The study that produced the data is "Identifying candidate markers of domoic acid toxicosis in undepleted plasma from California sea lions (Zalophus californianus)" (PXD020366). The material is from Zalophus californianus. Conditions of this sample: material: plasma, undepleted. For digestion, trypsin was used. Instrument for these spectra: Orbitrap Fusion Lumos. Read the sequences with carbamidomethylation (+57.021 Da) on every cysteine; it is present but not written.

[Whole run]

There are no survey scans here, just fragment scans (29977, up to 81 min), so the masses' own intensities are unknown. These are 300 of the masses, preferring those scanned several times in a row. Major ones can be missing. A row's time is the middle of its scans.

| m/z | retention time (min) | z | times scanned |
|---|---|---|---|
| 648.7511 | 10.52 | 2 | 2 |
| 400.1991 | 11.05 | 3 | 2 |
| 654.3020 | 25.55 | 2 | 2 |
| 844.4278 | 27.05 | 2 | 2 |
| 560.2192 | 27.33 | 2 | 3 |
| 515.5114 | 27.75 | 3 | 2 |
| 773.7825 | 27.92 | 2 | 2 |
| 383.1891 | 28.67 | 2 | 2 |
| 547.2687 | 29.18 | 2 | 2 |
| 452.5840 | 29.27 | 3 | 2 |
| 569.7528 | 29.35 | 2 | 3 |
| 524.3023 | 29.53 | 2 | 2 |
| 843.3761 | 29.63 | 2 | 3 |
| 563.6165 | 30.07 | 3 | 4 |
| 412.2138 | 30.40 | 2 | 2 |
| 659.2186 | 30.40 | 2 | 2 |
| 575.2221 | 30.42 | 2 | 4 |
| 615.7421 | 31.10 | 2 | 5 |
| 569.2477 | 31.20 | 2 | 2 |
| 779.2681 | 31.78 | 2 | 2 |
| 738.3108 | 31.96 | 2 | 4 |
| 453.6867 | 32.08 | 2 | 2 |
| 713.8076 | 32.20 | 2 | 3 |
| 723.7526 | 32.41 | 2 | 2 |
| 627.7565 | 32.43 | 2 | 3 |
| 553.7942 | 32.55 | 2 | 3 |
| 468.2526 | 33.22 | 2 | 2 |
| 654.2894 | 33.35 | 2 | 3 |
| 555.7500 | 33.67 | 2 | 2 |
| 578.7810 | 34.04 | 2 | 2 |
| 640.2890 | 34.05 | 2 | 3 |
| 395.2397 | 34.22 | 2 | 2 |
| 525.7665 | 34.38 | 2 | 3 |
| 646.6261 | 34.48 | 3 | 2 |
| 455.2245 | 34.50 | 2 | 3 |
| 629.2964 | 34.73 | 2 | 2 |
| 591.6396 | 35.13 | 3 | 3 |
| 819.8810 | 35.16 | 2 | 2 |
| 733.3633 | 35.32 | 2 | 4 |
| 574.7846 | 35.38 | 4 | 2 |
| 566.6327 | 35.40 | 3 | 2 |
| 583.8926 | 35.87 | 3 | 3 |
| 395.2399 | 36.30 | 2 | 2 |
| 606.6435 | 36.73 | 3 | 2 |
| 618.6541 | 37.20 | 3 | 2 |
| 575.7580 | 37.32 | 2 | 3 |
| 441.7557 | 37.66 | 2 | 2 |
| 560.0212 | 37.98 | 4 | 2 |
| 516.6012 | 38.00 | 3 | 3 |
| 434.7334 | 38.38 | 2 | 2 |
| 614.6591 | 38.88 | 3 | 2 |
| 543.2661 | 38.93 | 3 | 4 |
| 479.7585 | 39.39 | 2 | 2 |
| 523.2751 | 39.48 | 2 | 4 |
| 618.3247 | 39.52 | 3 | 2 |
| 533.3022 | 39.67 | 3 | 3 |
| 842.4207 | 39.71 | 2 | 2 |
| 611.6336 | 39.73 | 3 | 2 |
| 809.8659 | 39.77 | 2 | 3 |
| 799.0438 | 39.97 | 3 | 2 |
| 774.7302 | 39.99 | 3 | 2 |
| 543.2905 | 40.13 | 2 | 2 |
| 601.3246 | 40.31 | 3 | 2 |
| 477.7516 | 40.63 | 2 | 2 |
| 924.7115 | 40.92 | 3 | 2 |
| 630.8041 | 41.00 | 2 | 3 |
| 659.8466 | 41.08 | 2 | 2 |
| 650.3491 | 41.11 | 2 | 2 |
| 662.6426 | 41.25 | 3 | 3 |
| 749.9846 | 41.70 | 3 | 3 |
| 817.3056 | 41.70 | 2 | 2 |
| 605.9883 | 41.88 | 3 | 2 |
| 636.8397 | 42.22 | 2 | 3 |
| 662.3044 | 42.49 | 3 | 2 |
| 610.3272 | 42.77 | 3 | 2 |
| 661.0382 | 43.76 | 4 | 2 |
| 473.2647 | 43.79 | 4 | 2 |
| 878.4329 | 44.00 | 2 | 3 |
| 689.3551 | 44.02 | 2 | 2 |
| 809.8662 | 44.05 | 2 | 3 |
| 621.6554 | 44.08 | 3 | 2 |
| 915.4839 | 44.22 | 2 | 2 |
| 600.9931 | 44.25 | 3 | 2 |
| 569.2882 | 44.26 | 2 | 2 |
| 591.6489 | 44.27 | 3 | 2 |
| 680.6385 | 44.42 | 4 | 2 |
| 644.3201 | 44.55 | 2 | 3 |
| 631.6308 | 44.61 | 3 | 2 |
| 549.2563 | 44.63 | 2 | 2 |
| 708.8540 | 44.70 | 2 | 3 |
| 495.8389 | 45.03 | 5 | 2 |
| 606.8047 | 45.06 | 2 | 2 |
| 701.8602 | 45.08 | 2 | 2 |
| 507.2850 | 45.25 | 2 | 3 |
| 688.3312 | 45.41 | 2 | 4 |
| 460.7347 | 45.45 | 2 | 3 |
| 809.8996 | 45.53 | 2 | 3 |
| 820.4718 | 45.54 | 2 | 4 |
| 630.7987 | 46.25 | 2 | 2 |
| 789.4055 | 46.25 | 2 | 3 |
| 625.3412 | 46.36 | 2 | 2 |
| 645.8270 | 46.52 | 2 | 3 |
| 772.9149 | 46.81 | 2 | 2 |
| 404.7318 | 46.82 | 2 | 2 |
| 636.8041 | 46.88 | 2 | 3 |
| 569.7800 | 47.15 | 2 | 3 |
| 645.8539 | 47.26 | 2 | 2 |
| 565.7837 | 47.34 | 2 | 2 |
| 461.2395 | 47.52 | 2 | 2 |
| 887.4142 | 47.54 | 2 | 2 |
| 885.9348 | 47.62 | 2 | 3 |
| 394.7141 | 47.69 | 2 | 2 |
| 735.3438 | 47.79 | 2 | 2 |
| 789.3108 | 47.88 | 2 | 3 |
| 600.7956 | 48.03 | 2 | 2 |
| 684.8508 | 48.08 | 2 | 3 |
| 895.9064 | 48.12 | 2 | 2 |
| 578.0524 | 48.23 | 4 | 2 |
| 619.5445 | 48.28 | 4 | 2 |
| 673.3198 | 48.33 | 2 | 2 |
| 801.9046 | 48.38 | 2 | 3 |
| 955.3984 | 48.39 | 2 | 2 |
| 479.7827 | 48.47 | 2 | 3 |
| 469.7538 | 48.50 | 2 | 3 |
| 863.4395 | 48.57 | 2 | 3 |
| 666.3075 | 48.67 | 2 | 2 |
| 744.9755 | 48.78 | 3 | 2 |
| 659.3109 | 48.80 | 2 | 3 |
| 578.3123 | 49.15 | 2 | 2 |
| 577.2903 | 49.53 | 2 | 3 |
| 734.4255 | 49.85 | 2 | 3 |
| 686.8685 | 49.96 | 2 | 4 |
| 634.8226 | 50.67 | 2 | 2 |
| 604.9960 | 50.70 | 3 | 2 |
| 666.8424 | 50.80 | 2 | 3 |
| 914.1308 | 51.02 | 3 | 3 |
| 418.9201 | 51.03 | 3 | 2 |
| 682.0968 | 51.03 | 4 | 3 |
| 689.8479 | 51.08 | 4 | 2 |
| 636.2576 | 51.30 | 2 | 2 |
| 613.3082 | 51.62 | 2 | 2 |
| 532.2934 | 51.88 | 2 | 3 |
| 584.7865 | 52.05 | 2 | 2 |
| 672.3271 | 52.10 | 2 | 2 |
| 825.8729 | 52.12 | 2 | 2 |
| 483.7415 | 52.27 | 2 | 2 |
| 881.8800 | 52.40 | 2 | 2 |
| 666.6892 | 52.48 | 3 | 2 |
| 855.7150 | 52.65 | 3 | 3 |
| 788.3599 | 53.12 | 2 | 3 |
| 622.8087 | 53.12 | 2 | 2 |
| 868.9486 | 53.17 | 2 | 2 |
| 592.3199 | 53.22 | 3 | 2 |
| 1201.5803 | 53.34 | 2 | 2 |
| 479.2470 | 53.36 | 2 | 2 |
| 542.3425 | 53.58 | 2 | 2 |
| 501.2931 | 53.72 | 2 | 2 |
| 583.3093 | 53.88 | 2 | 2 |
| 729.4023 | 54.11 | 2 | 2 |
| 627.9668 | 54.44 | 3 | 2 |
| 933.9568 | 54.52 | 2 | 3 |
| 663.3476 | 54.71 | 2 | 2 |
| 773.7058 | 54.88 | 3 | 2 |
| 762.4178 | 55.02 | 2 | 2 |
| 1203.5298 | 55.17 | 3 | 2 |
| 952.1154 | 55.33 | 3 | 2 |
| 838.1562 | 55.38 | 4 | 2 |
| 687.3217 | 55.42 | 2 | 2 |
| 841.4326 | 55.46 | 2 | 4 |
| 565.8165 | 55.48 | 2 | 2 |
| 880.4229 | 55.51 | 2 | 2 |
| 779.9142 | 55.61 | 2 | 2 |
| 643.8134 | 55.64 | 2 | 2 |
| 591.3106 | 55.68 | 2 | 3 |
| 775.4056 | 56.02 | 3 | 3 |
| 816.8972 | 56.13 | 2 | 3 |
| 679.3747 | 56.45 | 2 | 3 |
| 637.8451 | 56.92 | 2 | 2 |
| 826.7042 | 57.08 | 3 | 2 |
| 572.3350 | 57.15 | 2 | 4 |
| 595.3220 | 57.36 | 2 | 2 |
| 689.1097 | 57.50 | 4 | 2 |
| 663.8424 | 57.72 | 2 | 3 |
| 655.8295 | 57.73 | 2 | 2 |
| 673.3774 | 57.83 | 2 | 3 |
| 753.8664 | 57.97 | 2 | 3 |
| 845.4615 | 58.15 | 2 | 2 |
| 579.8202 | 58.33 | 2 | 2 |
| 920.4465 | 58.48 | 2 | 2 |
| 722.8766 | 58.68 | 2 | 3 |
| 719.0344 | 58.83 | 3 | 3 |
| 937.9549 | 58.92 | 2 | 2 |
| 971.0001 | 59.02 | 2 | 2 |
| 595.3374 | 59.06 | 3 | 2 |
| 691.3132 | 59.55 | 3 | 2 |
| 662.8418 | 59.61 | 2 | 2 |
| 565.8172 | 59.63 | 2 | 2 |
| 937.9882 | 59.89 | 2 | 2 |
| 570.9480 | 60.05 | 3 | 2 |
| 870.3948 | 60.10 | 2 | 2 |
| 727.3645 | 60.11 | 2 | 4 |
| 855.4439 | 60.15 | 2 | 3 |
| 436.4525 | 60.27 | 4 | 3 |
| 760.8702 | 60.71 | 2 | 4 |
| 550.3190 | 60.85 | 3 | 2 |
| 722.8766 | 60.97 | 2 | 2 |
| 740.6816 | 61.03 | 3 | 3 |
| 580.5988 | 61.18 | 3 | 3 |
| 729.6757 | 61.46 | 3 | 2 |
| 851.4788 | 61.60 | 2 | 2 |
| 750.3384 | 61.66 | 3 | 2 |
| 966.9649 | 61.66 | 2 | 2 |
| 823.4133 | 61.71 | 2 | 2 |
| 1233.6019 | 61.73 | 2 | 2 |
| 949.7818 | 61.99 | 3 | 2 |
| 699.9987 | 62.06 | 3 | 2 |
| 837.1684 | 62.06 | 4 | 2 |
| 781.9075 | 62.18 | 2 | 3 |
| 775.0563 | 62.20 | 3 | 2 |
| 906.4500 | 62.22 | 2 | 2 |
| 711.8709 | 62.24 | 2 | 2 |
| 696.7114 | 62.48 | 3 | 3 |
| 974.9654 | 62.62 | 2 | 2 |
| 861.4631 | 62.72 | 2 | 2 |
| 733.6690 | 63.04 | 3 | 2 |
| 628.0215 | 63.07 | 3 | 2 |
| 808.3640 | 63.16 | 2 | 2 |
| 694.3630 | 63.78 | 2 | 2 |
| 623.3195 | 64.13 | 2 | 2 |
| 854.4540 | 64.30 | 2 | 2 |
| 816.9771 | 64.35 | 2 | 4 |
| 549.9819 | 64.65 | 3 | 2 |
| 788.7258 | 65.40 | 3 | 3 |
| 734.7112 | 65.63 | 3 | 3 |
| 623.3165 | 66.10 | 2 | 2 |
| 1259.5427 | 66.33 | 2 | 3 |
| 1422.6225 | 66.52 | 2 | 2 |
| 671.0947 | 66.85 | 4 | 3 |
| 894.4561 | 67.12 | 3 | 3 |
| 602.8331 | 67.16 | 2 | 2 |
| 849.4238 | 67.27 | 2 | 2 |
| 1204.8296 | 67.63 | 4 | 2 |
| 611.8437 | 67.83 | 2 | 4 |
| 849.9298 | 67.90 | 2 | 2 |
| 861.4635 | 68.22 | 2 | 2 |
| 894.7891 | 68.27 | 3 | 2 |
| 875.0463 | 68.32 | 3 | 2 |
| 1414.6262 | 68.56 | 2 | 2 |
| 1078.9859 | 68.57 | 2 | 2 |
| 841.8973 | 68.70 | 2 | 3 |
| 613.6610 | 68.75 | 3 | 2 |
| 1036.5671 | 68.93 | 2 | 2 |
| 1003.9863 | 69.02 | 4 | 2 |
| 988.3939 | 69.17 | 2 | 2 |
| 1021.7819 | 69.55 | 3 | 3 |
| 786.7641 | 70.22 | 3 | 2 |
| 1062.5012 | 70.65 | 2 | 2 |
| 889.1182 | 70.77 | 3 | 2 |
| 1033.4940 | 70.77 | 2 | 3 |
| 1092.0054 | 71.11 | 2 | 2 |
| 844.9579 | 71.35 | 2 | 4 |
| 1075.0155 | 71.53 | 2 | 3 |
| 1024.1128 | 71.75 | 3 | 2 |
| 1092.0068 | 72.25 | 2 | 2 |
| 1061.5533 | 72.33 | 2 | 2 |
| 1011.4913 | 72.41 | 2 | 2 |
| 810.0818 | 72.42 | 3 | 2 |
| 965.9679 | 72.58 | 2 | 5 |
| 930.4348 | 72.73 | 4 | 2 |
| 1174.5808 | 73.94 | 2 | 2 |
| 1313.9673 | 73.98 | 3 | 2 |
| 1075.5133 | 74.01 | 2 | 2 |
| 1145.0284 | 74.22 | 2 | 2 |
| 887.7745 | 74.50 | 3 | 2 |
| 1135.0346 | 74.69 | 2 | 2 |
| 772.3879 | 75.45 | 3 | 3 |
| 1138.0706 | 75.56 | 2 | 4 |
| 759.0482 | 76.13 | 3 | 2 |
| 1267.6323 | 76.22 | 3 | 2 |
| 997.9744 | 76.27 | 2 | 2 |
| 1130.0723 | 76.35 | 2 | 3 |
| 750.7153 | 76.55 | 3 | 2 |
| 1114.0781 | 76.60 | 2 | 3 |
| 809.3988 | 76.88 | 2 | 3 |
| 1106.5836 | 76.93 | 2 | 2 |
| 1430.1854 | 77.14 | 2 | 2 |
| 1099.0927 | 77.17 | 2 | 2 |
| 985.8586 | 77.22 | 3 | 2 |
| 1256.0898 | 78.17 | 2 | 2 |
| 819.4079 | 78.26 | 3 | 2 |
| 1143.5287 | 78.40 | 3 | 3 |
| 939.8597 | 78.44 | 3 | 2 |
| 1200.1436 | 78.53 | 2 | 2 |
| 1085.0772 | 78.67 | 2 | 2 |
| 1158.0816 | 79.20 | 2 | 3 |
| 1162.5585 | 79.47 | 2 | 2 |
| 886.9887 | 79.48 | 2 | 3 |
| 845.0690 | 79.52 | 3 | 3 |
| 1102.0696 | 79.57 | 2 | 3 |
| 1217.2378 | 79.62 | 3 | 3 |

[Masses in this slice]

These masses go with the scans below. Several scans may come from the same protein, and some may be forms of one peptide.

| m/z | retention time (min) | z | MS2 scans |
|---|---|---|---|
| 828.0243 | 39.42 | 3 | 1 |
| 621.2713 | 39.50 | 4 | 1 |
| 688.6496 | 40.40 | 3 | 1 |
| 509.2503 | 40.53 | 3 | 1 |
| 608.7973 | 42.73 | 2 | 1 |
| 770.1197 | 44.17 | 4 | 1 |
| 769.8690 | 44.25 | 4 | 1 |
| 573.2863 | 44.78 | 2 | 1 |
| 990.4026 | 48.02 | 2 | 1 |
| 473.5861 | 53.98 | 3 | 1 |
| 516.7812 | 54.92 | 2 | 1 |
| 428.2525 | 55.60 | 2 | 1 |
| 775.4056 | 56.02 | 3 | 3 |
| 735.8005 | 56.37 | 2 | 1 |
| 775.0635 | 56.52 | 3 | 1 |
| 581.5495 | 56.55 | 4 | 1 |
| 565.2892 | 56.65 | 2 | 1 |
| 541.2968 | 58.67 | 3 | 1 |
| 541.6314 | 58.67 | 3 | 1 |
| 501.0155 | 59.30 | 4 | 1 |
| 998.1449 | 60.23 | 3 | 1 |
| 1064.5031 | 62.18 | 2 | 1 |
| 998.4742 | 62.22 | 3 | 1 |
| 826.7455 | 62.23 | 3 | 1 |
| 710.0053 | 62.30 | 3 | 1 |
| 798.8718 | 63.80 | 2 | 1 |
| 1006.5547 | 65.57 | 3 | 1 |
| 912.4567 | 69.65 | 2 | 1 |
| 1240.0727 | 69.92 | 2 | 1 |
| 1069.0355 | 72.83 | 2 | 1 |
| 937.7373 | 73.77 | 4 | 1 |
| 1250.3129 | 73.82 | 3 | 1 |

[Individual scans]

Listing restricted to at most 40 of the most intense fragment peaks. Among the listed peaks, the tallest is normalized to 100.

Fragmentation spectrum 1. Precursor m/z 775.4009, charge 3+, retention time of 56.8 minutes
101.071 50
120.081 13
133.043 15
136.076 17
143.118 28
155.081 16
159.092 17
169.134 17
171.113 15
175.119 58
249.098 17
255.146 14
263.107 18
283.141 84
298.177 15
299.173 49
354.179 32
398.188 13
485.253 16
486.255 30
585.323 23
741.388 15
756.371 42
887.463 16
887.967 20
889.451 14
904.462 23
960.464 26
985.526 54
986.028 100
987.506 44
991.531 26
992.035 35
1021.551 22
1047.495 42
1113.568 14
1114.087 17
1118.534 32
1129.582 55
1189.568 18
Putative peptide: QHVVYGPWNLPQSGFSHLTR as its M+1 isotope
Match probability: 55%
Competing matches: none
Annotated peaks: 101.071 (a1); 120.081 (immonium F); 136.076 (immonium Y); 159.092 (immonium W); 175.119 (y1); 249.098 (b2-NH3); 255.146 (y4-NH3^2); 485.253 (int FSHL); 904.462 (y8); 1129.582 (y10)

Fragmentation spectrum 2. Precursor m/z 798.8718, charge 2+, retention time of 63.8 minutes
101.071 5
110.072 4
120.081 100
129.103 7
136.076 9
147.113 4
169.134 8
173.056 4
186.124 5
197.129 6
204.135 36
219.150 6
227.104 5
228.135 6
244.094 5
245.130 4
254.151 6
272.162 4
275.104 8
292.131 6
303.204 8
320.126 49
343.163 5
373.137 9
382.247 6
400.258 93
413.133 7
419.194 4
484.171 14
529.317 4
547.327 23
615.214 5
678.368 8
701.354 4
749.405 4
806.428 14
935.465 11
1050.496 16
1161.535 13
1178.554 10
Putative peptide: DGFVQDEGAMFPVGK
Match probability: 99%
Competing matches: none
Annotated peaks: 101.071 (immonium Q); 120.081 (immonium F); 129.103 (y1-H2O); 147.113 (y1); 169.134 (int PV-CO); 173.056 (b2); 186.124 (y2-H2O); 197.129 (int PV); 204.135 (y2); 228.135 (int VQ); 244.094 (int QD); 245.130 (int FP); 254.151 (int PVG); 292.131 (a3); 303.204 (y3); 320.126 (b3); 343.163 (int VQD); 373.137 (int QDE); 382.247 (y4-H2O); 400.258 (y4); 419.194 (b4); 547.327 (y5); 678.368 (y6); 749.405 (y7); 806.428 (y8); 935.465 (y9); 1050.496 (y10); 1161.535 (y11-NH3); 1178.554 (y11)

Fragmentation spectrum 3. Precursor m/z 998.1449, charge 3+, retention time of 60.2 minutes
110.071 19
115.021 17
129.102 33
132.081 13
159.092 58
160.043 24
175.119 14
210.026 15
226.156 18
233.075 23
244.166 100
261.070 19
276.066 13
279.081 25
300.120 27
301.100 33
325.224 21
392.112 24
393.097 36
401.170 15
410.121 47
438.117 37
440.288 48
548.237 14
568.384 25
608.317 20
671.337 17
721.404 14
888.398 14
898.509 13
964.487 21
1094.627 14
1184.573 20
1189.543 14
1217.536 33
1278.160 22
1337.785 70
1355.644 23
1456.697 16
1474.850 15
Putative peptide: ASCDLDKPPPNVELTGNGYNELTGQFR
Match probability: 90%
Competing matches: none
Annotated peaks: 175.119 (y1); 301.100 (b3-H2O); 608.317 (y5); 721.404 (y6); 964.487 (y8); 1184.573 (y10); 1355.644 (y12); 1456.697 (y13)

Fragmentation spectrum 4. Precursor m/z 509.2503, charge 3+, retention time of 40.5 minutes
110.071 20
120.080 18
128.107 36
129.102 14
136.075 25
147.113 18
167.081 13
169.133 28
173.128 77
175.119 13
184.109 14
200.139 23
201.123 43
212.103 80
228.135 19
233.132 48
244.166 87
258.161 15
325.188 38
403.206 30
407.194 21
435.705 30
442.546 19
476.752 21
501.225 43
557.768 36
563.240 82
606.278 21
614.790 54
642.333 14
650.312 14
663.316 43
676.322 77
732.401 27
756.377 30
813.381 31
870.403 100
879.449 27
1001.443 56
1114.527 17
Putative peptide: VTPNLMGHLCGNGR
Match probability: 99%
Competing matches: none
Annotated peaks: 110.071 (immonium H); 173.128 (a2); 175.119 (y1); 184.109 (int PN-CO); 200.139 (int NL-CO); 201.123 (b2); 212.103 (int PN); 228.135 (int NL); 325.188 (int PNL); 403.206 (y4); 407.194 (y7^2); 435.705 (y8^2); 442.546 (y12^3); 501.225 (y9^2); 557.768 (y10^2); 563.240 (y5); 606.278 (y11-NH3^2); 614.790 (y11^2); 650.312 (int PNLMGH); 663.316 (y12^2); 676.322 (y6); 813.381 (y7); 870.403 (y8); 1001.443 (y9); 1114.527 (y10)

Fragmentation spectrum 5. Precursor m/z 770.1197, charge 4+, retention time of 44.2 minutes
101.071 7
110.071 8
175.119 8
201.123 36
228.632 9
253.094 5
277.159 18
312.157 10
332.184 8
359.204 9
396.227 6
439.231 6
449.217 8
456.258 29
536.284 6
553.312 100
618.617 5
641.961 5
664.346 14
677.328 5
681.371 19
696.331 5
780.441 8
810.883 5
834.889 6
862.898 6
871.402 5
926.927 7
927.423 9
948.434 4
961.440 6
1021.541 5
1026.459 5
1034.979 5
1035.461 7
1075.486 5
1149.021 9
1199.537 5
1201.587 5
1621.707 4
Putative peptide: DLPVDHPDALQHGSHFEGQSEVQPPPSR as its M+1 isotope
Match probability: 90%
Competing matches: none
Annotated peaks: 101.071 (immonium Q); 110.071 (immonium H); 175.119 (y1); 201.123 (a2); 228.632 (y4^2); 253.094 (int DH); 277.159 (y5^2); 312.157 (int PVD); 332.184 (y6-H2O^2); 359.204 (y3); 439.231 (y4-NH3); 449.217 (int PVDH); 456.258 (y4); 536.284 (y5-NH3); 553.312 (y5); 664.346 (y6-NH3); 677.328 (b6); 681.371 (y6); 780.441 (y7); 871.402 (b8-H2O); 948.434 (b17^2); 1075.486 (b20-H2O^2); 1149.021 (b21^2); 1201.587 (b11)

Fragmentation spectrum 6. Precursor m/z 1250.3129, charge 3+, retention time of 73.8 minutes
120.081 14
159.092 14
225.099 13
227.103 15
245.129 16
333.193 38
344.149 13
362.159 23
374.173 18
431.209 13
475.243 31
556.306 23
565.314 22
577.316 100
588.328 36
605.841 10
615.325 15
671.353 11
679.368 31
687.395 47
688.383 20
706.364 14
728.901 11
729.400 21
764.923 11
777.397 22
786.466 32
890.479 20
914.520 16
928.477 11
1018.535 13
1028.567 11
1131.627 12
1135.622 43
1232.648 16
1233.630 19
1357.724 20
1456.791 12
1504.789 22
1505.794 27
Putative peptide: SHHLLVVQNTVEVAQFVNNNPEFLQLAEPFWK as its M+1 isotope
Match probability: 65%
Competing matches: SHHLLVVQNTVEVAQFVNN[Deamidated]NPEFLQLAEPFWK, 15%; SHHLLVVQNTVEVAQFVN[Deamidated]NNPEFLQLAEPFWK, 10%; SHHLLVVQNTVEVAQFVNNN[Deamidated]PEFLQLAEPFWK, 5%
The 1 Da shift has two readings: isotope or deamidation.
Annotated peaks, taking the likeliest candidate: 120.081 (immonium F); 159.092 (immonium W); 225.099 (b2); 227.103 (int PE); 245.129 (int PF); 333.193 (y2); 344.149 (b3-H2O); 362.159 (b3); 374.173 (int PEF); 431.209 (int PFW); 475.243 (b4); 556.306 (b10-H2O^2); 565.314 (b10^2); 577.316 (y4); 588.328 (b5); 605.841 (b11-H2O^2); 679.368 (b12^2); 687.395 (b6); 706.364 (y5); 728.901 (b13^2); 729.400 (b13^2 isotope); 777.397 (y6); 786.466 (b7); 890.479 (y7); 914.520 (b8); 1018.535 (y8); 1028.567 (b9); 1131.627 (y9); 1357.724 (b12); 1456.791 (b13); 1504.789 (y12); 1505.794 (y12 isotope)

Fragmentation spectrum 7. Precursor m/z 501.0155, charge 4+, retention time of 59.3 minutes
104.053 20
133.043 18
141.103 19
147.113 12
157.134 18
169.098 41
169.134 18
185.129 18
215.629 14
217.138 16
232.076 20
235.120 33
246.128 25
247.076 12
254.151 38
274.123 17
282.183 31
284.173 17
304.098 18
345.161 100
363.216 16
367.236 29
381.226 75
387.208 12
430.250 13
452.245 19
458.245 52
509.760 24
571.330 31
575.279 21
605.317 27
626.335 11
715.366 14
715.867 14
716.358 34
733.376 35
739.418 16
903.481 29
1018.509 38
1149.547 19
Putative peptide: IACILPALMDGIQSHPHK
Match probability: 99%
Competing matches: none
Annotated peaks: 104.053 (immonium M); 133.043 (immonium C(cam)); 141.103 (int PA-CO); 147.113 (y1); 157.134 (a2); 169.098 (int PA); 185.129 (b2); 232.076 (int AC); 235.120 (int HP); 246.128 (int CI-CO); 247.076 (int MD); 274.123 (int CI); 282.183 (int LPA); 284.173 (y2); 304.098 (int MDG); 345.161 (b3); 363.216 (y3-H2O); 381.226 (y3); 387.208 (int CIL); 430.250 (a4); 452.245 (y8^2); 458.245 (b4); 509.760 (y9^2); 571.330 (b5); 575.279 (y10^2); 605.317 (y5); 715.366 (y6-H2O); 715.867 (y13^2); 733.376 (y6); 739.418 (b7); 903.481 (y8); 1018.509 (y9); 1149.547 (y10)

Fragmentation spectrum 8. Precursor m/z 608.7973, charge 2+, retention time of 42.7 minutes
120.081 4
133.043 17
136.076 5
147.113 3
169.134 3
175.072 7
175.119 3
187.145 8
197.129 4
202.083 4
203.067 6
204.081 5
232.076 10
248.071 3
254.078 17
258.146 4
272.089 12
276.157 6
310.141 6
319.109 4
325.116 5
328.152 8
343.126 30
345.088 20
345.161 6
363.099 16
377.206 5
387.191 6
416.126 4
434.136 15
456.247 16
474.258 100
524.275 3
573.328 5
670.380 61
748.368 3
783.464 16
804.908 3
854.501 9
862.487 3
Putative peptide: DSCALPVPTEK
Match probability: 99%
Competing matches: none
Annotated peaks: 133.043 (immonium C(cam)); 147.113 (y1); 169.134 (int PV-CO); 175.072 (a2); 197.129 (int PV); 203.067 (b2); 204.081 (int CA-CO); 232.076 (int CA); 248.071 (int SC); 258.146 (y2-H2O); 276.157 (y2); 310.141 (int PTE-H2O); 319.109 (int SCA); 328.152 (int PTE); 345.088 (b3-H2O); 345.161 (int CAL); 363.099 (b3); 377.206 (y3); 416.126 (b4-H2O); 434.136 (b4); 456.247 (y4-H2O); 474.258 (y4); 524.275 (int PVPTE); 573.328 (y5); 670.380 (y6); 783.464 (y7); 854.501 (y8)

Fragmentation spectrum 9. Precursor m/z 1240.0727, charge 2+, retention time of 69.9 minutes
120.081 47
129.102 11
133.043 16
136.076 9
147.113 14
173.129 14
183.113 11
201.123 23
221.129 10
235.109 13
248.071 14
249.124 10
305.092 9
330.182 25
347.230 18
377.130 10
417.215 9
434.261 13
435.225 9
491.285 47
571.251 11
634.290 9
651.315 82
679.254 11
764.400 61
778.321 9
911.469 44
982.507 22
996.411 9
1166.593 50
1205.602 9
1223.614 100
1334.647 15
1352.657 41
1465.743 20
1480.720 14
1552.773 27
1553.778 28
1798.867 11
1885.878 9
Putative peptide: VTFSCSGGMSLEGPSAFLCGSSLK
Match probability: 99%
Competing matches: none
Annotated peaks: 120.081 (immonium F); 129.102 (y1-H2O); 133.043 (immonium C(cam)); 147.113 (y1); 173.129 (a2); 183.113 (b2-H2O); 201.123 (b2); 221.129 (int TF-CO); 235.109 (int FS); 248.071 (int SC); 249.124 (int TF); 305.092 (int CSG); 330.182 (b3-H2O); 347.230 (y3); 417.215 (b4-H2O); 434.261 (y4); 435.225 (b4); 491.285 (y5); 634.290 (y6-NH3); 651.315 (y6); 764.400 (y7); 778.321 (b8-H2O); 911.469 (y8); 982.507 (y9); 1166.593 (y11); 1205.602 (y12-H2O); 1223.614 (y12); 1334.647 (y13-H2O); 1352.657 (y13); 1465.743 (y14); 1552.773 (y15); 1553.778 (y15 isotope)

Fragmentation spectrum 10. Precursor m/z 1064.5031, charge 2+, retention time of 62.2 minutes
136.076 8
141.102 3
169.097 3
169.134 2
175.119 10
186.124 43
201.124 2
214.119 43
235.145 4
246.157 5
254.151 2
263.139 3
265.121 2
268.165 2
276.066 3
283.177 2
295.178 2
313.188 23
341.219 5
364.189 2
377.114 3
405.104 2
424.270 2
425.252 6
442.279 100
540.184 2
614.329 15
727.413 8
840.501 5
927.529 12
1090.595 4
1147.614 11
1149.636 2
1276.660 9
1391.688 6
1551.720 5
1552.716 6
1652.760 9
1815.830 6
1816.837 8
Putative peptide: NVVYTCDEGYSLIGDPVAR
Match probability: 99%
Competing matches: none
Annotated peaks: 136.076 (immonium Y); 175.119 (y1); 186.124 (a2); 201.124 (int SL); 214.119 (b2); 235.145 (int VY-CO); 246.157 (y2); 263.139 (int VY); 265.121 (int YT); 268.165 (int PVA); 276.066 (int CD); 295.178 (b3-H2O); 313.188 (b3); 364.189 (int VYT); 377.114 (int TCD); 424.270 (y4-H2O); 425.252 (y4-NH3); 442.279 (y4); 614.329 (y6); 727.413 (y7); 840.501 (y8); 927.529 (y9); 1090.595 (y10); 1147.614 (y11); 1276.660 (y12); 1391.688 (y13); 1551.720 (y14); 1552.716 (y14 isotope); 1652.760 (y15); 1815.830 (y16); 1816.837 (y16 isotope)

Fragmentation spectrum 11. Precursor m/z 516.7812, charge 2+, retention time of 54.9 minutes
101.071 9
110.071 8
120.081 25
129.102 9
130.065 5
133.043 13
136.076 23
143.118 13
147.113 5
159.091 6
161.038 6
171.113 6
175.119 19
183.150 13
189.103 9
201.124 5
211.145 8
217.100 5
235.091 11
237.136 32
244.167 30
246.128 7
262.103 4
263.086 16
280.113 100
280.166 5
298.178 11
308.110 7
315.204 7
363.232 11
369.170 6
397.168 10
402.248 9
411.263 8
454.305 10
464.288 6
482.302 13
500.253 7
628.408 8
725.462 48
Putative peptide: CFPLSLAPK
Match probability: 99%
Competing matches: none
Annotated peaks: 120.081 (immonium F); 129.102 (y1-H2O); 133.043 (a1); 147.113 (y1); 183.150 (int PL-CO); 201.124 (int LS); 211.145 (int PL); 244.167 (y2); 280.113 (a2); 298.178 (y3-NH3); 308.110 (b2); 315.204 (y3); 363.232 (y7^2); 411.263 (y4-NH3); 482.302 (int PLSLA); 628.408 (y6); 725.462 (y7)

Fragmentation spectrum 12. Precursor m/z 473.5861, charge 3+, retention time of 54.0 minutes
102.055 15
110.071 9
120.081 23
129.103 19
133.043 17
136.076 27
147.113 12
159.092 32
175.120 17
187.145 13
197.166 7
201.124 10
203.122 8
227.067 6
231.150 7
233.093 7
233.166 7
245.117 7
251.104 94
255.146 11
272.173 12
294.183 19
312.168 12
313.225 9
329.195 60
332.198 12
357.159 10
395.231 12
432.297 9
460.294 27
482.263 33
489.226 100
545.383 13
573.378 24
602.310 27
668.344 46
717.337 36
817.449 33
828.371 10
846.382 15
Putative peptide: KLAFIEDLCGPR
Match probability: 99%
Competing matches: none
Annotated peaks: 102.055 (immonium E); 120.081 (immonium F); 133.043 (immonium C(cam)); 175.120 (y1); 245.117 (y4^2); 255.146 (y2-NH3); 272.173 (y2); 312.168 (y3-NH3); 313.225 (b3); 329.195 (y3); 332.198 (int LAF); 432.297 (a4); 460.294 (b4); 489.226 (y4); 545.383 (a5); 573.378 (b5); 602.310 (y5); 717.337 (y6); 817.449 (b7); 828.371 (y7-H2O); 846.382 (y7)

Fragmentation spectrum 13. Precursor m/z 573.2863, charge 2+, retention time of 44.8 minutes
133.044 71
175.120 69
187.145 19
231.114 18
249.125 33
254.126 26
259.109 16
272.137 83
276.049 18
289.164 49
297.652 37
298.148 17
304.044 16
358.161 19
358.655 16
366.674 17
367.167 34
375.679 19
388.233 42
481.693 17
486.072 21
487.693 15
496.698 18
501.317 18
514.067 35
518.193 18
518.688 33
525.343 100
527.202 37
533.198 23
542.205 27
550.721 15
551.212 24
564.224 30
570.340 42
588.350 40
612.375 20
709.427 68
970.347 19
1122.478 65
Putative peptide: EFCPSPPALK
Match probability: 90%
Competing matches: none
Annotated peaks: 133.044 (immonium C(cam)); 249.125 (a2); 259.109 (b2-H2O); 525.343 (y5); 612.375 (y6); 709.427 (y7)

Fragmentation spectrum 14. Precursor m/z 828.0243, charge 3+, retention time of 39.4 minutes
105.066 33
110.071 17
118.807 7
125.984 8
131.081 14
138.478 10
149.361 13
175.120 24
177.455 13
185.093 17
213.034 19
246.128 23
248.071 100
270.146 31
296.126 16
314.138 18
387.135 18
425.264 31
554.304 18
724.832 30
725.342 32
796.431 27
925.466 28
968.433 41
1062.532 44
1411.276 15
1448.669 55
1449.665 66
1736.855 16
Putative peptide: SCIGEPSESSPCEHEELEHLR
Match probability: 90%
Competing matches: none
Annotated peaks: 110.071 (immonium H); 175.120 (y1); 185.093 (int PS); 248.071 (b2); 296.126 (int EPS-H2O); 314.138 (int EPS); 387.135 (int PCE); 425.264 (y3); 554.304 (y4); 724.832 (y11^2); 796.431 (y6); 925.466 (y7); 968.433 (y16^2); 1062.532 (y8); 1448.669 (y11); 1449.665 (y11 isotope)

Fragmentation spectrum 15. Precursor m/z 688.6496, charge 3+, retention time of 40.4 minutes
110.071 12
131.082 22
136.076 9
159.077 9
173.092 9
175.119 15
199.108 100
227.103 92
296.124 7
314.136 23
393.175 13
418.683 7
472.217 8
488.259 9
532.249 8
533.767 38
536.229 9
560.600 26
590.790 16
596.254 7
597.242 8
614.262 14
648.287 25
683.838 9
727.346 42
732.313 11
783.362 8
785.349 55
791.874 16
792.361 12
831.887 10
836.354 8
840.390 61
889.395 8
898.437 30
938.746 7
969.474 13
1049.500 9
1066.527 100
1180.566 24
Putative peptide: SAPEPESWNPALHCQQGR
Match probability: 99%
Competing matches: none
Annotated peaks: 110.071 (immonium H); 131.082 (a2); 159.077 (b2); 175.119 (y1); 199.108 (int PE-CO); 227.103 (int PE); 296.124 (int PES-H2O); 314.136 (int PES); 393.175 (y6^2); 488.259 (y4); 533.767 (y9^2); 590.790 (y10^2); 614.262 (int PESWN); 648.287 (y5); 683.838 (y11^2); 727.346 (y12^2); 783.362 (y13-NH3^2); 785.349 (y6); 791.874 (y13^2); 831.887 (y14-NH3^2); 840.390 (y14^2); 898.437 (y7); 969.474 (y8); 1049.500 (y9-NH3); 1066.527 (y9); 1180.566 (y10)

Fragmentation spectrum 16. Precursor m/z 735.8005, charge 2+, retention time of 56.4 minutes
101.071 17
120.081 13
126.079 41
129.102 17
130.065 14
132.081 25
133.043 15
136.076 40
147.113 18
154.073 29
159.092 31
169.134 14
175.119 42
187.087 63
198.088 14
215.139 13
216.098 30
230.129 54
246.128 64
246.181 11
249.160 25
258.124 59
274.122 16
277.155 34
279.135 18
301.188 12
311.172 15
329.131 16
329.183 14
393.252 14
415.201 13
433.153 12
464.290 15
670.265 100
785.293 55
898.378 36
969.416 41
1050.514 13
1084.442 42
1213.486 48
Putative peptide: AWEDALDGYCDR
Match probability: 99%
Competing matches: none
Annotated peaks: 133.043 (immonium C(cam)); 136.076 (immonium Y); 159.092 (immonium W); 175.119 (y1); 230.129 (a2); 258.124 (b2); 433.153 (y3-NH3); 670.265 (y5); 785.293 (y6); 898.378 (y7); 969.416 (y8); 1084.442 (y9); 1213.486 (y10)

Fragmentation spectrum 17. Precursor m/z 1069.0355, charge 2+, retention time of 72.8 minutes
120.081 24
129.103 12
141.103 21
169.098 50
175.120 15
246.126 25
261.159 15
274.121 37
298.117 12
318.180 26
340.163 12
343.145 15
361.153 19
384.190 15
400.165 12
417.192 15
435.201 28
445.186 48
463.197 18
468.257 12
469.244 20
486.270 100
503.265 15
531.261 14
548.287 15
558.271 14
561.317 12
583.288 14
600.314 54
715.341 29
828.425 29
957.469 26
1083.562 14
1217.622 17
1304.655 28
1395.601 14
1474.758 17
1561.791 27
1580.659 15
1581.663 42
Putative peptide: GGGSGFISGLSFLELDNPAGNK
Match probability: 99%
Competing matches: none
Annotated peaks: 120.081 (immonium F); 129.103 (y1-H2O); 141.103 (int PA-CO); 169.098 (int PA); 261.159 (y2); 298.117 (b5-H2O); 318.180 (y3); 340.163 (int NPAG); 435.201 (a6); 445.186 (b6-H2O); 463.197 (b6); 469.244 (y5-NH3); 486.270 (y5); 558.271 (b7-H2O); 583.288 (y6-NH3); 600.314 (y6); 715.341 (y7); 828.425 (y8); 957.469 (y9); 1217.622 (y11); 1304.655 (y12); 1474.758 (y14); 1561.791 (y15)

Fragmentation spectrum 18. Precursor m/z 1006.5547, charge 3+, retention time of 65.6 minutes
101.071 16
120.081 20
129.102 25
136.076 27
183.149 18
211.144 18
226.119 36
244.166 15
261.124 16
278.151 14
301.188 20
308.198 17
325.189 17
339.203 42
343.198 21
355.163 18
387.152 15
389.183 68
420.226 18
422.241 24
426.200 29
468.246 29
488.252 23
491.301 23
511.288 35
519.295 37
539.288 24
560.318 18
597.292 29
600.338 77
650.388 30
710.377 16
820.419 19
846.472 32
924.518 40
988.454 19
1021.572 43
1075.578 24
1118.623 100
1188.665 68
Putative peptide: KVDPPLPQEAIPLQEELPPPQVPVEQK as its M+2 isotope
Match probability: 90%
Competing matches: none
Annotated peaks: 101.071 (immonium Q); 129.102 (y1-H2O); 211.144 (b2-NH3); 226.119 (int PQ); 308.198 (int PPL); 325.189 (b3-H2O); 339.203 (int LPQ); 343.198 (b3); 355.163 (int PQE); 387.152 (int QEE); 420.226 (int PPPQ); 422.241 (b4-H2O); 426.200 (int PQEA); 468.246 (int LPQE); 511.288 (y9^2); 519.295 (b5-H2O); 597.292 (int PLQEE); 600.338 (y5); 650.388 (b6); 710.377 (int PLQEEL); 924.518 (y8); 1021.572 (y9); 1075.578 (b10); 1118.623 (y10); 1188.665 (b11)

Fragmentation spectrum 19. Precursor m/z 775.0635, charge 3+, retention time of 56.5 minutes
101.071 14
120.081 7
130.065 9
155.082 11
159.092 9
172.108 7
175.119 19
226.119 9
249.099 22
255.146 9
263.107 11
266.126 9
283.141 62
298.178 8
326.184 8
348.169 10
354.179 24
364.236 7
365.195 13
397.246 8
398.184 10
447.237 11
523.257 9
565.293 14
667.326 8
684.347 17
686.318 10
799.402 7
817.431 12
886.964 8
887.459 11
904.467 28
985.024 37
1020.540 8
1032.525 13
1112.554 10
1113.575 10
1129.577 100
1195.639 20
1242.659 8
Putative peptide: QHVVYGPWNLPQSGFSHLTR
Match probability: 90%
Competing matches: none
Annotated peaks: 101.071 (a1); 120.081 (immonium F); 155.082 (int GP); 159.092 (immonium W); 175.119 (y1); 226.119 (int PQ); 249.099 (b2-NH3); 255.146 (y4-NH3^2); 266.126 (b2); 348.169 (b3-NH3); 365.195 (b3); 398.184 (int PWN); 447.237 (b4-NH3); 565.293 (y10^2); 667.326 (b6-NH3); 684.347 (b6); 817.431 (y7); 904.467 (y8); 1032.525 (y9); 1112.554 (y10-NH3); 1129.577 (y10); 1242.659 (y11)

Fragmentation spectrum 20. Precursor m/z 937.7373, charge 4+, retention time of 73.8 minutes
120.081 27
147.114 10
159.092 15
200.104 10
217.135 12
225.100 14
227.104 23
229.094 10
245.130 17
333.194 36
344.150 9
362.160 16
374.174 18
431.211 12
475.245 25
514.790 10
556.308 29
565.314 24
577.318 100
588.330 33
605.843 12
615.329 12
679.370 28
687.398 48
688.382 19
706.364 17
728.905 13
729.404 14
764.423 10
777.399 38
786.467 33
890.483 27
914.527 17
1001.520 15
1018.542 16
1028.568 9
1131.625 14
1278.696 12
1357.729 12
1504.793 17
Putative peptide: SHHLLVVQNTVEVAQFVNNNPEFLQLAEPFWK
Match probability: 99%
Competing matches: none
Annotated peaks: 120.081 (immonium F); 147.114 (y1); 159.092 (immonium W); 200.104 (int AQ); 217.135 (int PF-CO); 225.100 (b2); 227.104 (int PE); 229.094 (int NN); 245.130 (int PF); 333.194 (y2); 344.150 (b3-H2O); 362.160 (b3); 374.174 (int PEF); 431.211 (int PFW); 475.245 (b4); 514.790 (b9^2); 556.308 (b10-H2O^2); 565.314 (b10^2); 577.318 (y4); 588.330 (b5); 605.843 (b11-H2O^2); 679.370 (b12^2); 687.398 (b6); 706.364 (y5); 728.905 (b13^2); 729.404 (b13^2 isotope); 764.423 (b14^2); 777.399 (y6); 786.467 (b7); 890.483 (y7); 914.527 (b8); 1001.520 (y8-NH3); 1018.542 (y8); 1028.568 (b9); 1131.625 (y9); 1278.696 (y10); 1357.729 (b12); 1504.793 (y12)

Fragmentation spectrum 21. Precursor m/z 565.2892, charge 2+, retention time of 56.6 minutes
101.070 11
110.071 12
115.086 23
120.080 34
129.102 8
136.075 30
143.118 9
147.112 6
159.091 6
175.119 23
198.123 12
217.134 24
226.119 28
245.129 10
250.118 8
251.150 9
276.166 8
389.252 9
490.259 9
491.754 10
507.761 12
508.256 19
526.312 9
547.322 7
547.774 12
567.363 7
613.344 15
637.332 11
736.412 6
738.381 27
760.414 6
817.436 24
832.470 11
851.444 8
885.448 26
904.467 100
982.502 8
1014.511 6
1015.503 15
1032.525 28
Against scan 19, this peptide measures about 1193.60 Da lighter. Recurring here: scan 19's y1, y7, y8 and y9.
Putative peptide: PQSGFSHLTR
Match probability: 99%
Competing matches: none
Annotated peaks: 101.070 (immonium Q); 110.071 (immonium H); 120.080 (immonium F); 175.119 (y1); 198.123 (a2); 226.119 (b2); 251.150 (int HL); 276.166 (y2); 389.252 (y3); 507.761 (y9-H2O^2); 508.256 (y9-NH3^2); 526.312 (y4); 613.344 (y5); 760.414 (y6); 817.436 (y7); 904.467 (y8); 1014.511 (y9-H2O); 1015.503 (y9-NH3); 1032.525 (y9)

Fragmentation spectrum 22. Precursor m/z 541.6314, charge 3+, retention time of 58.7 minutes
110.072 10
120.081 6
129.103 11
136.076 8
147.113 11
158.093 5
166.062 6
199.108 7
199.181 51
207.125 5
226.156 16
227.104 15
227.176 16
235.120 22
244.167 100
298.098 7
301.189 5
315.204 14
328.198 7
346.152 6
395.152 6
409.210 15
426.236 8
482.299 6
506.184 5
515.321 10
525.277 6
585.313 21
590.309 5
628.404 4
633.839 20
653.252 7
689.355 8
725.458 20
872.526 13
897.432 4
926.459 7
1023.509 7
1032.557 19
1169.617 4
Putative peptide: LLEPHCFPLSLAPK as its M+1 isotope
Match probability: 99%
Competing matches: none
Annotated peaks: 110.072 (immonium H); 120.081 (immonium F); 129.103 (y1-H2O); 147.113 (y1); 199.108 (int EP-CO); 199.181 (a2); 207.125 (int PH-CO); 226.156 (y2-H2O); 227.104 (int EP); 227.176 (b2); 235.120 (int PH); 244.167 (y2); 298.098 (int HC); 315.204 (y3); 395.152 (int PHC); 482.299 (int PLSLA); 515.321 (y5); 585.313 (y10^2); 628.404 (y6); 633.839 (y11^2); 689.355 (y12-H2O^2); 725.458 (y7); 872.526 (y8); 897.432 (b7); 1032.557 (y9); 1169.617 (y10)

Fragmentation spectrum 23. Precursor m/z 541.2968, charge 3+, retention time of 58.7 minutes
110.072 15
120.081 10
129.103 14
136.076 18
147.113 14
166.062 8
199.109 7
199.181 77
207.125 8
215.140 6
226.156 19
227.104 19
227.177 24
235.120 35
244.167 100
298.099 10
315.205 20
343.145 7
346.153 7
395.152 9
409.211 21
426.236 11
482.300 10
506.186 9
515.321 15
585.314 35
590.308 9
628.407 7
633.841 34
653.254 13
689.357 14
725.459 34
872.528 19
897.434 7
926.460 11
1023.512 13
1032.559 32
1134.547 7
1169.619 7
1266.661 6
Relative to scan 11, this peptide measures about 589.32 Da heavier. Recurring here: scan 11's y1, y2, y3, y6 and y7. Moved by the same mass: scan 11's b2 to 897.434 (b7 here).
Putative peptide: LLEPHCFPLSLAPK
Match probability: 99%
Competing matches: none
Annotated peaks: 110.072 (immonium H); 120.081 (immonium F); 129.103 (y1-H2O); 147.113 (y1); 199.109 (int EP-CO); 199.181 (a2); 207.125 (int PH-CO); 226.156 (y2-H2O); 227.104 (int EP); 227.177 (b2); 235.120 (int PH); 244.167 (y2); 298.099 (int HC); 315.205 (y3); 395.152 (int PHC); 482.300 (int PLSLA); 515.321 (y5); 585.314 (y10^2); 628.407 (y6); 633.841 (y11^2); 689.357 (y12-H2O^2); 725.459 (y7); 872.528 (y8); 897.434 (b7); 1032.559 (y9); 1169.619 (y10)

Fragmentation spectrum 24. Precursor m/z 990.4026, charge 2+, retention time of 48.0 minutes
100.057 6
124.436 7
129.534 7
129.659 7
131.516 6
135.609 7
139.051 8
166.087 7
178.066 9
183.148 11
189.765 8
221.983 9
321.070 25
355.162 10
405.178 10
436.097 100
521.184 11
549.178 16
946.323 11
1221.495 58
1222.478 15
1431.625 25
Putative peptide: CCDLPLPEQACCAEEK
Match probability: 90%
Competing matches: none
Annotated peaks: 321.070 (b2); 355.162 (int PEQ); 436.097 (b3); 521.184 (a4); 549.178 (b4); 1221.495 (y10); 1431.625 (y12)

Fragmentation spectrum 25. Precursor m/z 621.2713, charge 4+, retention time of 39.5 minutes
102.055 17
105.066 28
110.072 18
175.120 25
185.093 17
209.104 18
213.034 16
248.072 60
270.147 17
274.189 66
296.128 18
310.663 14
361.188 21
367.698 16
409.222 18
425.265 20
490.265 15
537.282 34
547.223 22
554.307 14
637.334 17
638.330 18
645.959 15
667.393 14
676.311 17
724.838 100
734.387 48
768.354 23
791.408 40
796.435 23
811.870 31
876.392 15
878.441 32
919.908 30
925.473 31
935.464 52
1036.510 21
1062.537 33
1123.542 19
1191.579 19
Same neutral mass as scan 14, at another charge and at about the same time. Shared peaks include scan 14's b2, y1, y3, y4, y6, y7, y8 and y11^2.
Putative peptide: SCIGEPSESSPCEHEELEHLR
Match probability: 99%
Competing matches: none
Annotated peaks: 102.055 (immonium E); 110.072 (immonium H); 175.120 (y1); 185.093 (int PS); 248.072 (b2); 425.265 (y3); 537.282 (y4-NH3); 547.223 (b5); 554.307 (y4); 645.959 (y16^3); 667.393 (y5); 676.311 (y10^2); 724.838 (y11^2); 768.354 (y12^2); 796.435 (y6); 811.870 (y13^2); 876.392 (y14^2); 919.908 (y15^2); 925.473 (y7); 1062.537 (y8); 1191.579 (y9)
Likely interfering peptide: HASLQTTSTGSGPFTDVR/3 at m/z 621.31, with 209.104 (b2); 274.189 (y2); 409.222 (b4); 490.265 (y4); 637.334 (y5); 638.330 (b6); 734.387 (y6); 791.408 (y7); 878.441 (y8); 935.464 (y9); 1036.510 (y10); 1123.542 (y11)

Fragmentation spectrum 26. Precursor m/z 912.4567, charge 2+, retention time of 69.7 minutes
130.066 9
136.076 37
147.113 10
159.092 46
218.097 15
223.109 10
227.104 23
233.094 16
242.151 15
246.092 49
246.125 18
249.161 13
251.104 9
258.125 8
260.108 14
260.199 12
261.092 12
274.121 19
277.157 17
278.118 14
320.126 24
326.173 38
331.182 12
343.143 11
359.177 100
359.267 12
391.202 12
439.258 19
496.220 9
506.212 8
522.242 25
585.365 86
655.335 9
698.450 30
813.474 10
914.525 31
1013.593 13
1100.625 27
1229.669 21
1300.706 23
Putative peptide: YSSWAESVTDLPEVIK
Match probability: 99%
Competing matches: none
Annotated peaks: 136.076 (immonium Y); 147.113 (y1); 159.092 (immonium W); 223.109 (a2); 227.104 (int PE); 233.094 (b2-H2O); 246.125 (int SW-CO); 251.104 (b2); 258.125 (int WA); 260.199 (y2); 274.121 (int SW); 320.126 (b3-H2O); 326.173 (int DLP); 359.267 (y3); 439.258 (int LPEV); 506.212 (b4-H2O); 585.365 (y5); 698.450 (y6); 813.474 (y7); 914.525 (y8); 1013.593 (y9); 1100.625 (y10); 1229.669 (y11); 1300.706 (y12)

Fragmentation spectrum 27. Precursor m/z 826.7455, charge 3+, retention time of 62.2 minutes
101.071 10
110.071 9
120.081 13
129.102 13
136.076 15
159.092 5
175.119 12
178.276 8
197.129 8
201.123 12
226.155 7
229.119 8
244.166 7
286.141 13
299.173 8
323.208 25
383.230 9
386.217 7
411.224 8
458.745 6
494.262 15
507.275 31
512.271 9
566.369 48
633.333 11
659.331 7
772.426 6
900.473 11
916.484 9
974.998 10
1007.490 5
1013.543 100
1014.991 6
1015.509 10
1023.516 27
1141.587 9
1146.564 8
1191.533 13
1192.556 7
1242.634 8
Putative peptide: LDGFPPGRPSPDNLDQICLPNR
Match probability: 99%
Competing matches: none
Annotated peaks: 101.071 (immonium Q); 120.081 (immonium F); 175.119 (y1); 201.123 (a2); 229.119 (b2); 286.141 (b3); 386.217 (y3); 659.331 (y5); 772.426 (y6); 900.473 (y7); 974.998 (y17^2); 1007.490 (b10-NH3); 1014.991 (y18-NH3^2); 1015.509 (y8); 1023.516 (y18^2); 1242.634 (y10)

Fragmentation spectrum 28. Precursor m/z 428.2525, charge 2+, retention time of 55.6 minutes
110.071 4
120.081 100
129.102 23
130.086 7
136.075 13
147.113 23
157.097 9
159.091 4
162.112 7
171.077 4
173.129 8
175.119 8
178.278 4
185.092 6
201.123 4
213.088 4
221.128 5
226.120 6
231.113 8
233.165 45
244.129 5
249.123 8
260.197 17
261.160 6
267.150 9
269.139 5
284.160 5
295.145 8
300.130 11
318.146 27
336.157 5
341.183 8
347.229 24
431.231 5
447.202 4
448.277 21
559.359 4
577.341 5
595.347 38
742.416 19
Putative peptide: LFFTSLK
Match probability: 99%
Competing matches: none
Annotated peaks: 120.081 (immonium F); 129.102 (y1-H2O); 130.086 (y1-NH3); 147.113 (y1); 173.129 (int SL-CO); 201.123 (int SL); 221.128 (int FT-CO); 231.113 (int FT-H2O); 233.165 (a2); 249.123 (int FT); 260.197 (y2); 261.160 (b2); 267.150 (int FF-CO); 295.145 (int FF); 318.146 (int FTS-H2O); 336.157 (int FTS); 347.229 (y3); 448.277 (y4); 577.341 (y5-H2O); 595.347 (y5); 742.416 (y6)

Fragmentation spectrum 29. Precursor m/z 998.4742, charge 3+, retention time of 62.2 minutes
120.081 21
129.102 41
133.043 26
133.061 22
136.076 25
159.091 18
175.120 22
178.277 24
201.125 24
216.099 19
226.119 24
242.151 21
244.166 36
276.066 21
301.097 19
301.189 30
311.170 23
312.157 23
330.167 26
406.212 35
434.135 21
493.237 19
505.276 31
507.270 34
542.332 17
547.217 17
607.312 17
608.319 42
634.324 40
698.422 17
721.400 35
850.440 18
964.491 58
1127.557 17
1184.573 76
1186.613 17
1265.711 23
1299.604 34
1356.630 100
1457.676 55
Against scan 3, this peptide measures about 0.99 Da heavier. Shared peaks include scan 3's y1, y5, y6, y8 and y10. Shifted by that mass: that scan's y12 to 1356.630, y13 to 1457.676.
Putative peptide: ASCDLDKPPPNVELTGN[Deamidated]GYNELTGQFR
Match probability: 99%
Competing matches: none
Annotated peaks: 120.081 (immonium F); 133.043 (immonium C(cam)); 136.076 (immonium Y); 175.120 (y1); 276.066 (int CD); 301.097 (b3-H2O); 311.170 (int PNV); 406.212 (int PPPN); 434.135 (b4); 505.276 (int PPPNV); 507.270 (y4); 547.217 (b5); 608.319 (y5); 634.324 (int PPPNVE); 721.400 (y6); 850.440 (y7); 964.491 (y8); 1127.557 (y9); 1184.573 (y10); 1299.604 (y11); 1356.630 (y12); 1457.676 (y13)

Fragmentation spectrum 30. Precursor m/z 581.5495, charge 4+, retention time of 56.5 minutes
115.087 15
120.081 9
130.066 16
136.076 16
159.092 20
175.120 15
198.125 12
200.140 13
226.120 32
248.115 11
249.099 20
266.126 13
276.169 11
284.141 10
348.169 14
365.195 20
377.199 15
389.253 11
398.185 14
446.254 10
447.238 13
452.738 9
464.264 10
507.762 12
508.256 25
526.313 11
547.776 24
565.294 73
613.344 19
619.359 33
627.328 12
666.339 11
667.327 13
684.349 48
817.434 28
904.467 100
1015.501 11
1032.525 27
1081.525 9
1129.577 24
Same neutral mass as scan 19, in a different charge state and at about the same time. Recurring here: scan 19's b3, b6, y1, y7, y8, y9, y10 and y10^2.
Putative peptide: QHVVYGPWNLPQSGFSHLTR
Match probability: 99%
Competing matches: none
Annotated peaks: 120.081 (immonium F); 136.076 (immonium Y); 159.092 (immonium W); 175.120 (y1); 198.125 (int PQ-CO); 226.120 (int PQ); 248.115 (b2-H2O); 249.099 (b2-NH3); 266.126 (b2); 276.169 (y2); 284.141 (int PW); 348.169 (b3-NH3); 365.195 (b3); 377.199 (y10^3); 389.253 (y3); 398.185 (int PWN); 446.254 (b4-H2O); 447.238 (b4-NH3); 452.738 (y8^2); 464.264 (b4); 507.762 (y9-H2O^2); 508.256 (y9-NH3^2); 526.313 (y4); 565.294 (y10^2); 613.344 (y5); 627.328 (b5); 666.339 (b6-H2O); 667.327 (b6-NH3); 684.349 (b6); 817.434 (y7); 904.467 (y8); 1015.501 (y9-NH3); 1032.525 (y9); 1081.525 (b9); 1129.577 (y10)

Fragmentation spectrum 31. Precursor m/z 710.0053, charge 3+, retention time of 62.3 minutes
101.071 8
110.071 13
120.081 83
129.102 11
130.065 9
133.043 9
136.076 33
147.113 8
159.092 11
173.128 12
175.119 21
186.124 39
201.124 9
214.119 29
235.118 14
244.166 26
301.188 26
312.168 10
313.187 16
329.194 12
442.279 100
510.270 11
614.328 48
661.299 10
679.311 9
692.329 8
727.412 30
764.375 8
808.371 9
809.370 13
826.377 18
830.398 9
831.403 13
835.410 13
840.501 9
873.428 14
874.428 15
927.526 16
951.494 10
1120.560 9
The same neutral mass as scan 10, in a different charge state and at about the same time. Shared peaks include scan 10's b2, b3, y1, y4, y6, y7, y8 and y9.
Putative peptide: NVVYTCDEGYSLIGDPVAR
Match probability: 90%
Competing matches: none
Annotated peaks: 133.043 (immonium C(cam)); 136.076 (immonium Y); 173.128 (int SL-CO); 175.119 (y1); 186.124 (a2); 201.124 (int SL); 214.119 (b2); 313.187 (b3); 442.279 (y4); 614.328 (y6); 727.412 (y7); 840.501 (y8); 927.526 (y9)

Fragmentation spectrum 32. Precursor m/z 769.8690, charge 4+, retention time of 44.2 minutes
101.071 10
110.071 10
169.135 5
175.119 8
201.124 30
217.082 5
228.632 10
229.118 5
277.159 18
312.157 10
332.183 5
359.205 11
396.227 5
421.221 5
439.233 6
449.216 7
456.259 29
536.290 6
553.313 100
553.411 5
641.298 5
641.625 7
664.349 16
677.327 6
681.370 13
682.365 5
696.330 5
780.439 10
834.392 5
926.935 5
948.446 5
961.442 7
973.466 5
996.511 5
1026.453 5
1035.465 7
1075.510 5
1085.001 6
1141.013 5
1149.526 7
Putative peptide: DLPVDHPDALQHGSHFEGQSEVQPPPSR
Match probability: 90%
Competing matches: none
Annotated peaks: 101.071 (immonium Q); 110.071 (immonium H); 175.119 (y1); 201.124 (a2); 217.082 (int SE); 228.632 (y4^2); 229.118 (b2); 277.159 (y5^2); 312.157 (int PVD); 332.183 (y6-H2O^2); 359.205 (y3); 439.233 (y4-NH3); 449.216 (int PVDH); 456.259 (y4); 536.290 (y5-NH3); 553.313 (y5); 664.349 (y6-NH3); 677.327 (b6); 681.370 (y6); 780.439 (y7); 948.446 (b17^2); 996.511 (y9)

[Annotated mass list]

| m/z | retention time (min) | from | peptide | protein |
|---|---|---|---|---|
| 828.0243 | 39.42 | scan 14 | SCIGEPSESSPCEHEELEHLR | Complement component C7 (A0A6J2E426) |
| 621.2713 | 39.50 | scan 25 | SCIGEPSESSPCEHEELEHLR | Complement component C7 (A0A6J2E426) |
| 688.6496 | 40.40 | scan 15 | SAPEPESWNPALHCQQGR | ECM1 |
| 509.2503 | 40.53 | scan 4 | VTPNLMGHLCGNGR | ECM1 |
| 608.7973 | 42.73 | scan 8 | DSCALPVPTEK | Complement component C7 (A0A6J2E426) |
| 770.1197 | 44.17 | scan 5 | DLPVDHPDALQHGSHFEGQSEVQPPPSR as its M+1 isotope | ECM1 |
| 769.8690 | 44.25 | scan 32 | DLPVDHPDALQHGSHFEGQSEVQPPPSR | ECM1 |
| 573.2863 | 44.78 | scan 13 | EFCPSPPALK | Complement component C7 (A0A6J2E426) |
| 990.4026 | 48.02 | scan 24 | CCDLPLPEQACCAEEK | ECM1 |
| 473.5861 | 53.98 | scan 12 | KLAFIEDLCGPR | ECM1 |
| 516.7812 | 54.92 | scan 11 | CFPLSLAPK | Complement component C7 (A0A6J2E426) |
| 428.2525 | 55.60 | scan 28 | LFFTSLK | Complement component C7 (A0A6J2E426) |
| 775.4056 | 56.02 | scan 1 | QHVVYGPWNLPQSGFSHLTR as its M+1 isotope (uncertain) | ECM1, if the peptide is right |
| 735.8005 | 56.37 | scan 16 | AWEDALDGYCDR | ECM1 |
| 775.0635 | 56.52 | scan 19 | QHVVYGPWNLPQSGFSHLTR | ECM1 |
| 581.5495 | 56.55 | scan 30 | QHVVYGPWNLPQSGFSHLTR | ECM1 |
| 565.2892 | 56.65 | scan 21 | PQSGFSHLTR | ECM1 |
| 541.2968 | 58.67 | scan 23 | LLEPHCFPLSLAPK | Complement component C7 (A0A6J2E426) |
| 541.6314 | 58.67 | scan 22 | LLEPHCFPLSLAPK as its M+1 isotope | Complement component C7 (A0A6J2E426) |
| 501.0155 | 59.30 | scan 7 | IACILPALMDGIQSHPHK | Complement component C7 (A0A6J2E426) |
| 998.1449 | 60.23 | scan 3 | ASCDLDKPPPNVELTGNGYNELTGQFR | Complement component C7 (A0A6J2E426) |
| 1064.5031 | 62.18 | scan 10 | NVVYTCDEGYSLIGDPVAR | Complement component C7 (A0A6J2E426) |
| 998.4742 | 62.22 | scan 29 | ASCDLDKPPPNVELTGN[Deamidated]GYNELTGQFR | Complement component C7 (A0A6J2E426) |
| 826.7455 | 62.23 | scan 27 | LDGFPPGRPSPDNLDQICLPNR | ECM1 |
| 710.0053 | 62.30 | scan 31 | NVVYTCDEGYSLIGDPVAR | Complement component C7 (A0A6J2E426) |
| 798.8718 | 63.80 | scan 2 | DGFVQDEGAMFPVGK | Complement component C7 (A0A6J2E426) |
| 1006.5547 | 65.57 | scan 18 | KVDPPLPQEAIPLQEELPPPQVPVEQK as its M+2 isotope | ECM1 |
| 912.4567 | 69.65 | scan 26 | YSSWAESVTDLPEVIK | Complement component C7 (A0A6J2E426) |
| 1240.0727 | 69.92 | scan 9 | VTFSCSGGMSLEGPSAFLCGSSLK | Complement component C7 (A0A6J2E426) |
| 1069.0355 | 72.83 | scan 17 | GGGSGFISGLSFLELDNPAGNK | Complement component C7 (A0A6J2E426) |
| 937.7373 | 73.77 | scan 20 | SHHLLVVQNTVEVAQFVNNNPEFLQLAEPFWK | Complement component C7 (A0A6J2E426) |
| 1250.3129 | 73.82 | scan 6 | SHHLLVVQNTVEVAQFVNNNPEFLQLAEPFWK as its M+1 isotope (uncertain) | Complement component C7 (A0A6J2E426) |

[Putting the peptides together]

- Scans 2, 3, 6, 7, 8, 9, 10, 11, 13, 14, 17, 20, 22, 23, 25, 26, 28, 29 and 31: 14 peptides of Complement component C7 (C7, A0A6J2E426). These scans cover residues 126-152, 247-278, 344-350, 379-400, 403-418, 534-612, 629-646, 655-678 and 761-771 of its 843 residues.
- Scans 4, 5, 12, 15, 16, 18, 19, 21, 24, 27, 30 and 32: 10 peptides of Extracellular matrix protein 1 (ECM1, A0A6J2FGA4). These scans cover residues 58-85, 104-130, 141-158, 167-208, 364-375, 420-433 and 452-479 of its 543 residues. Scan 1 may belong here too.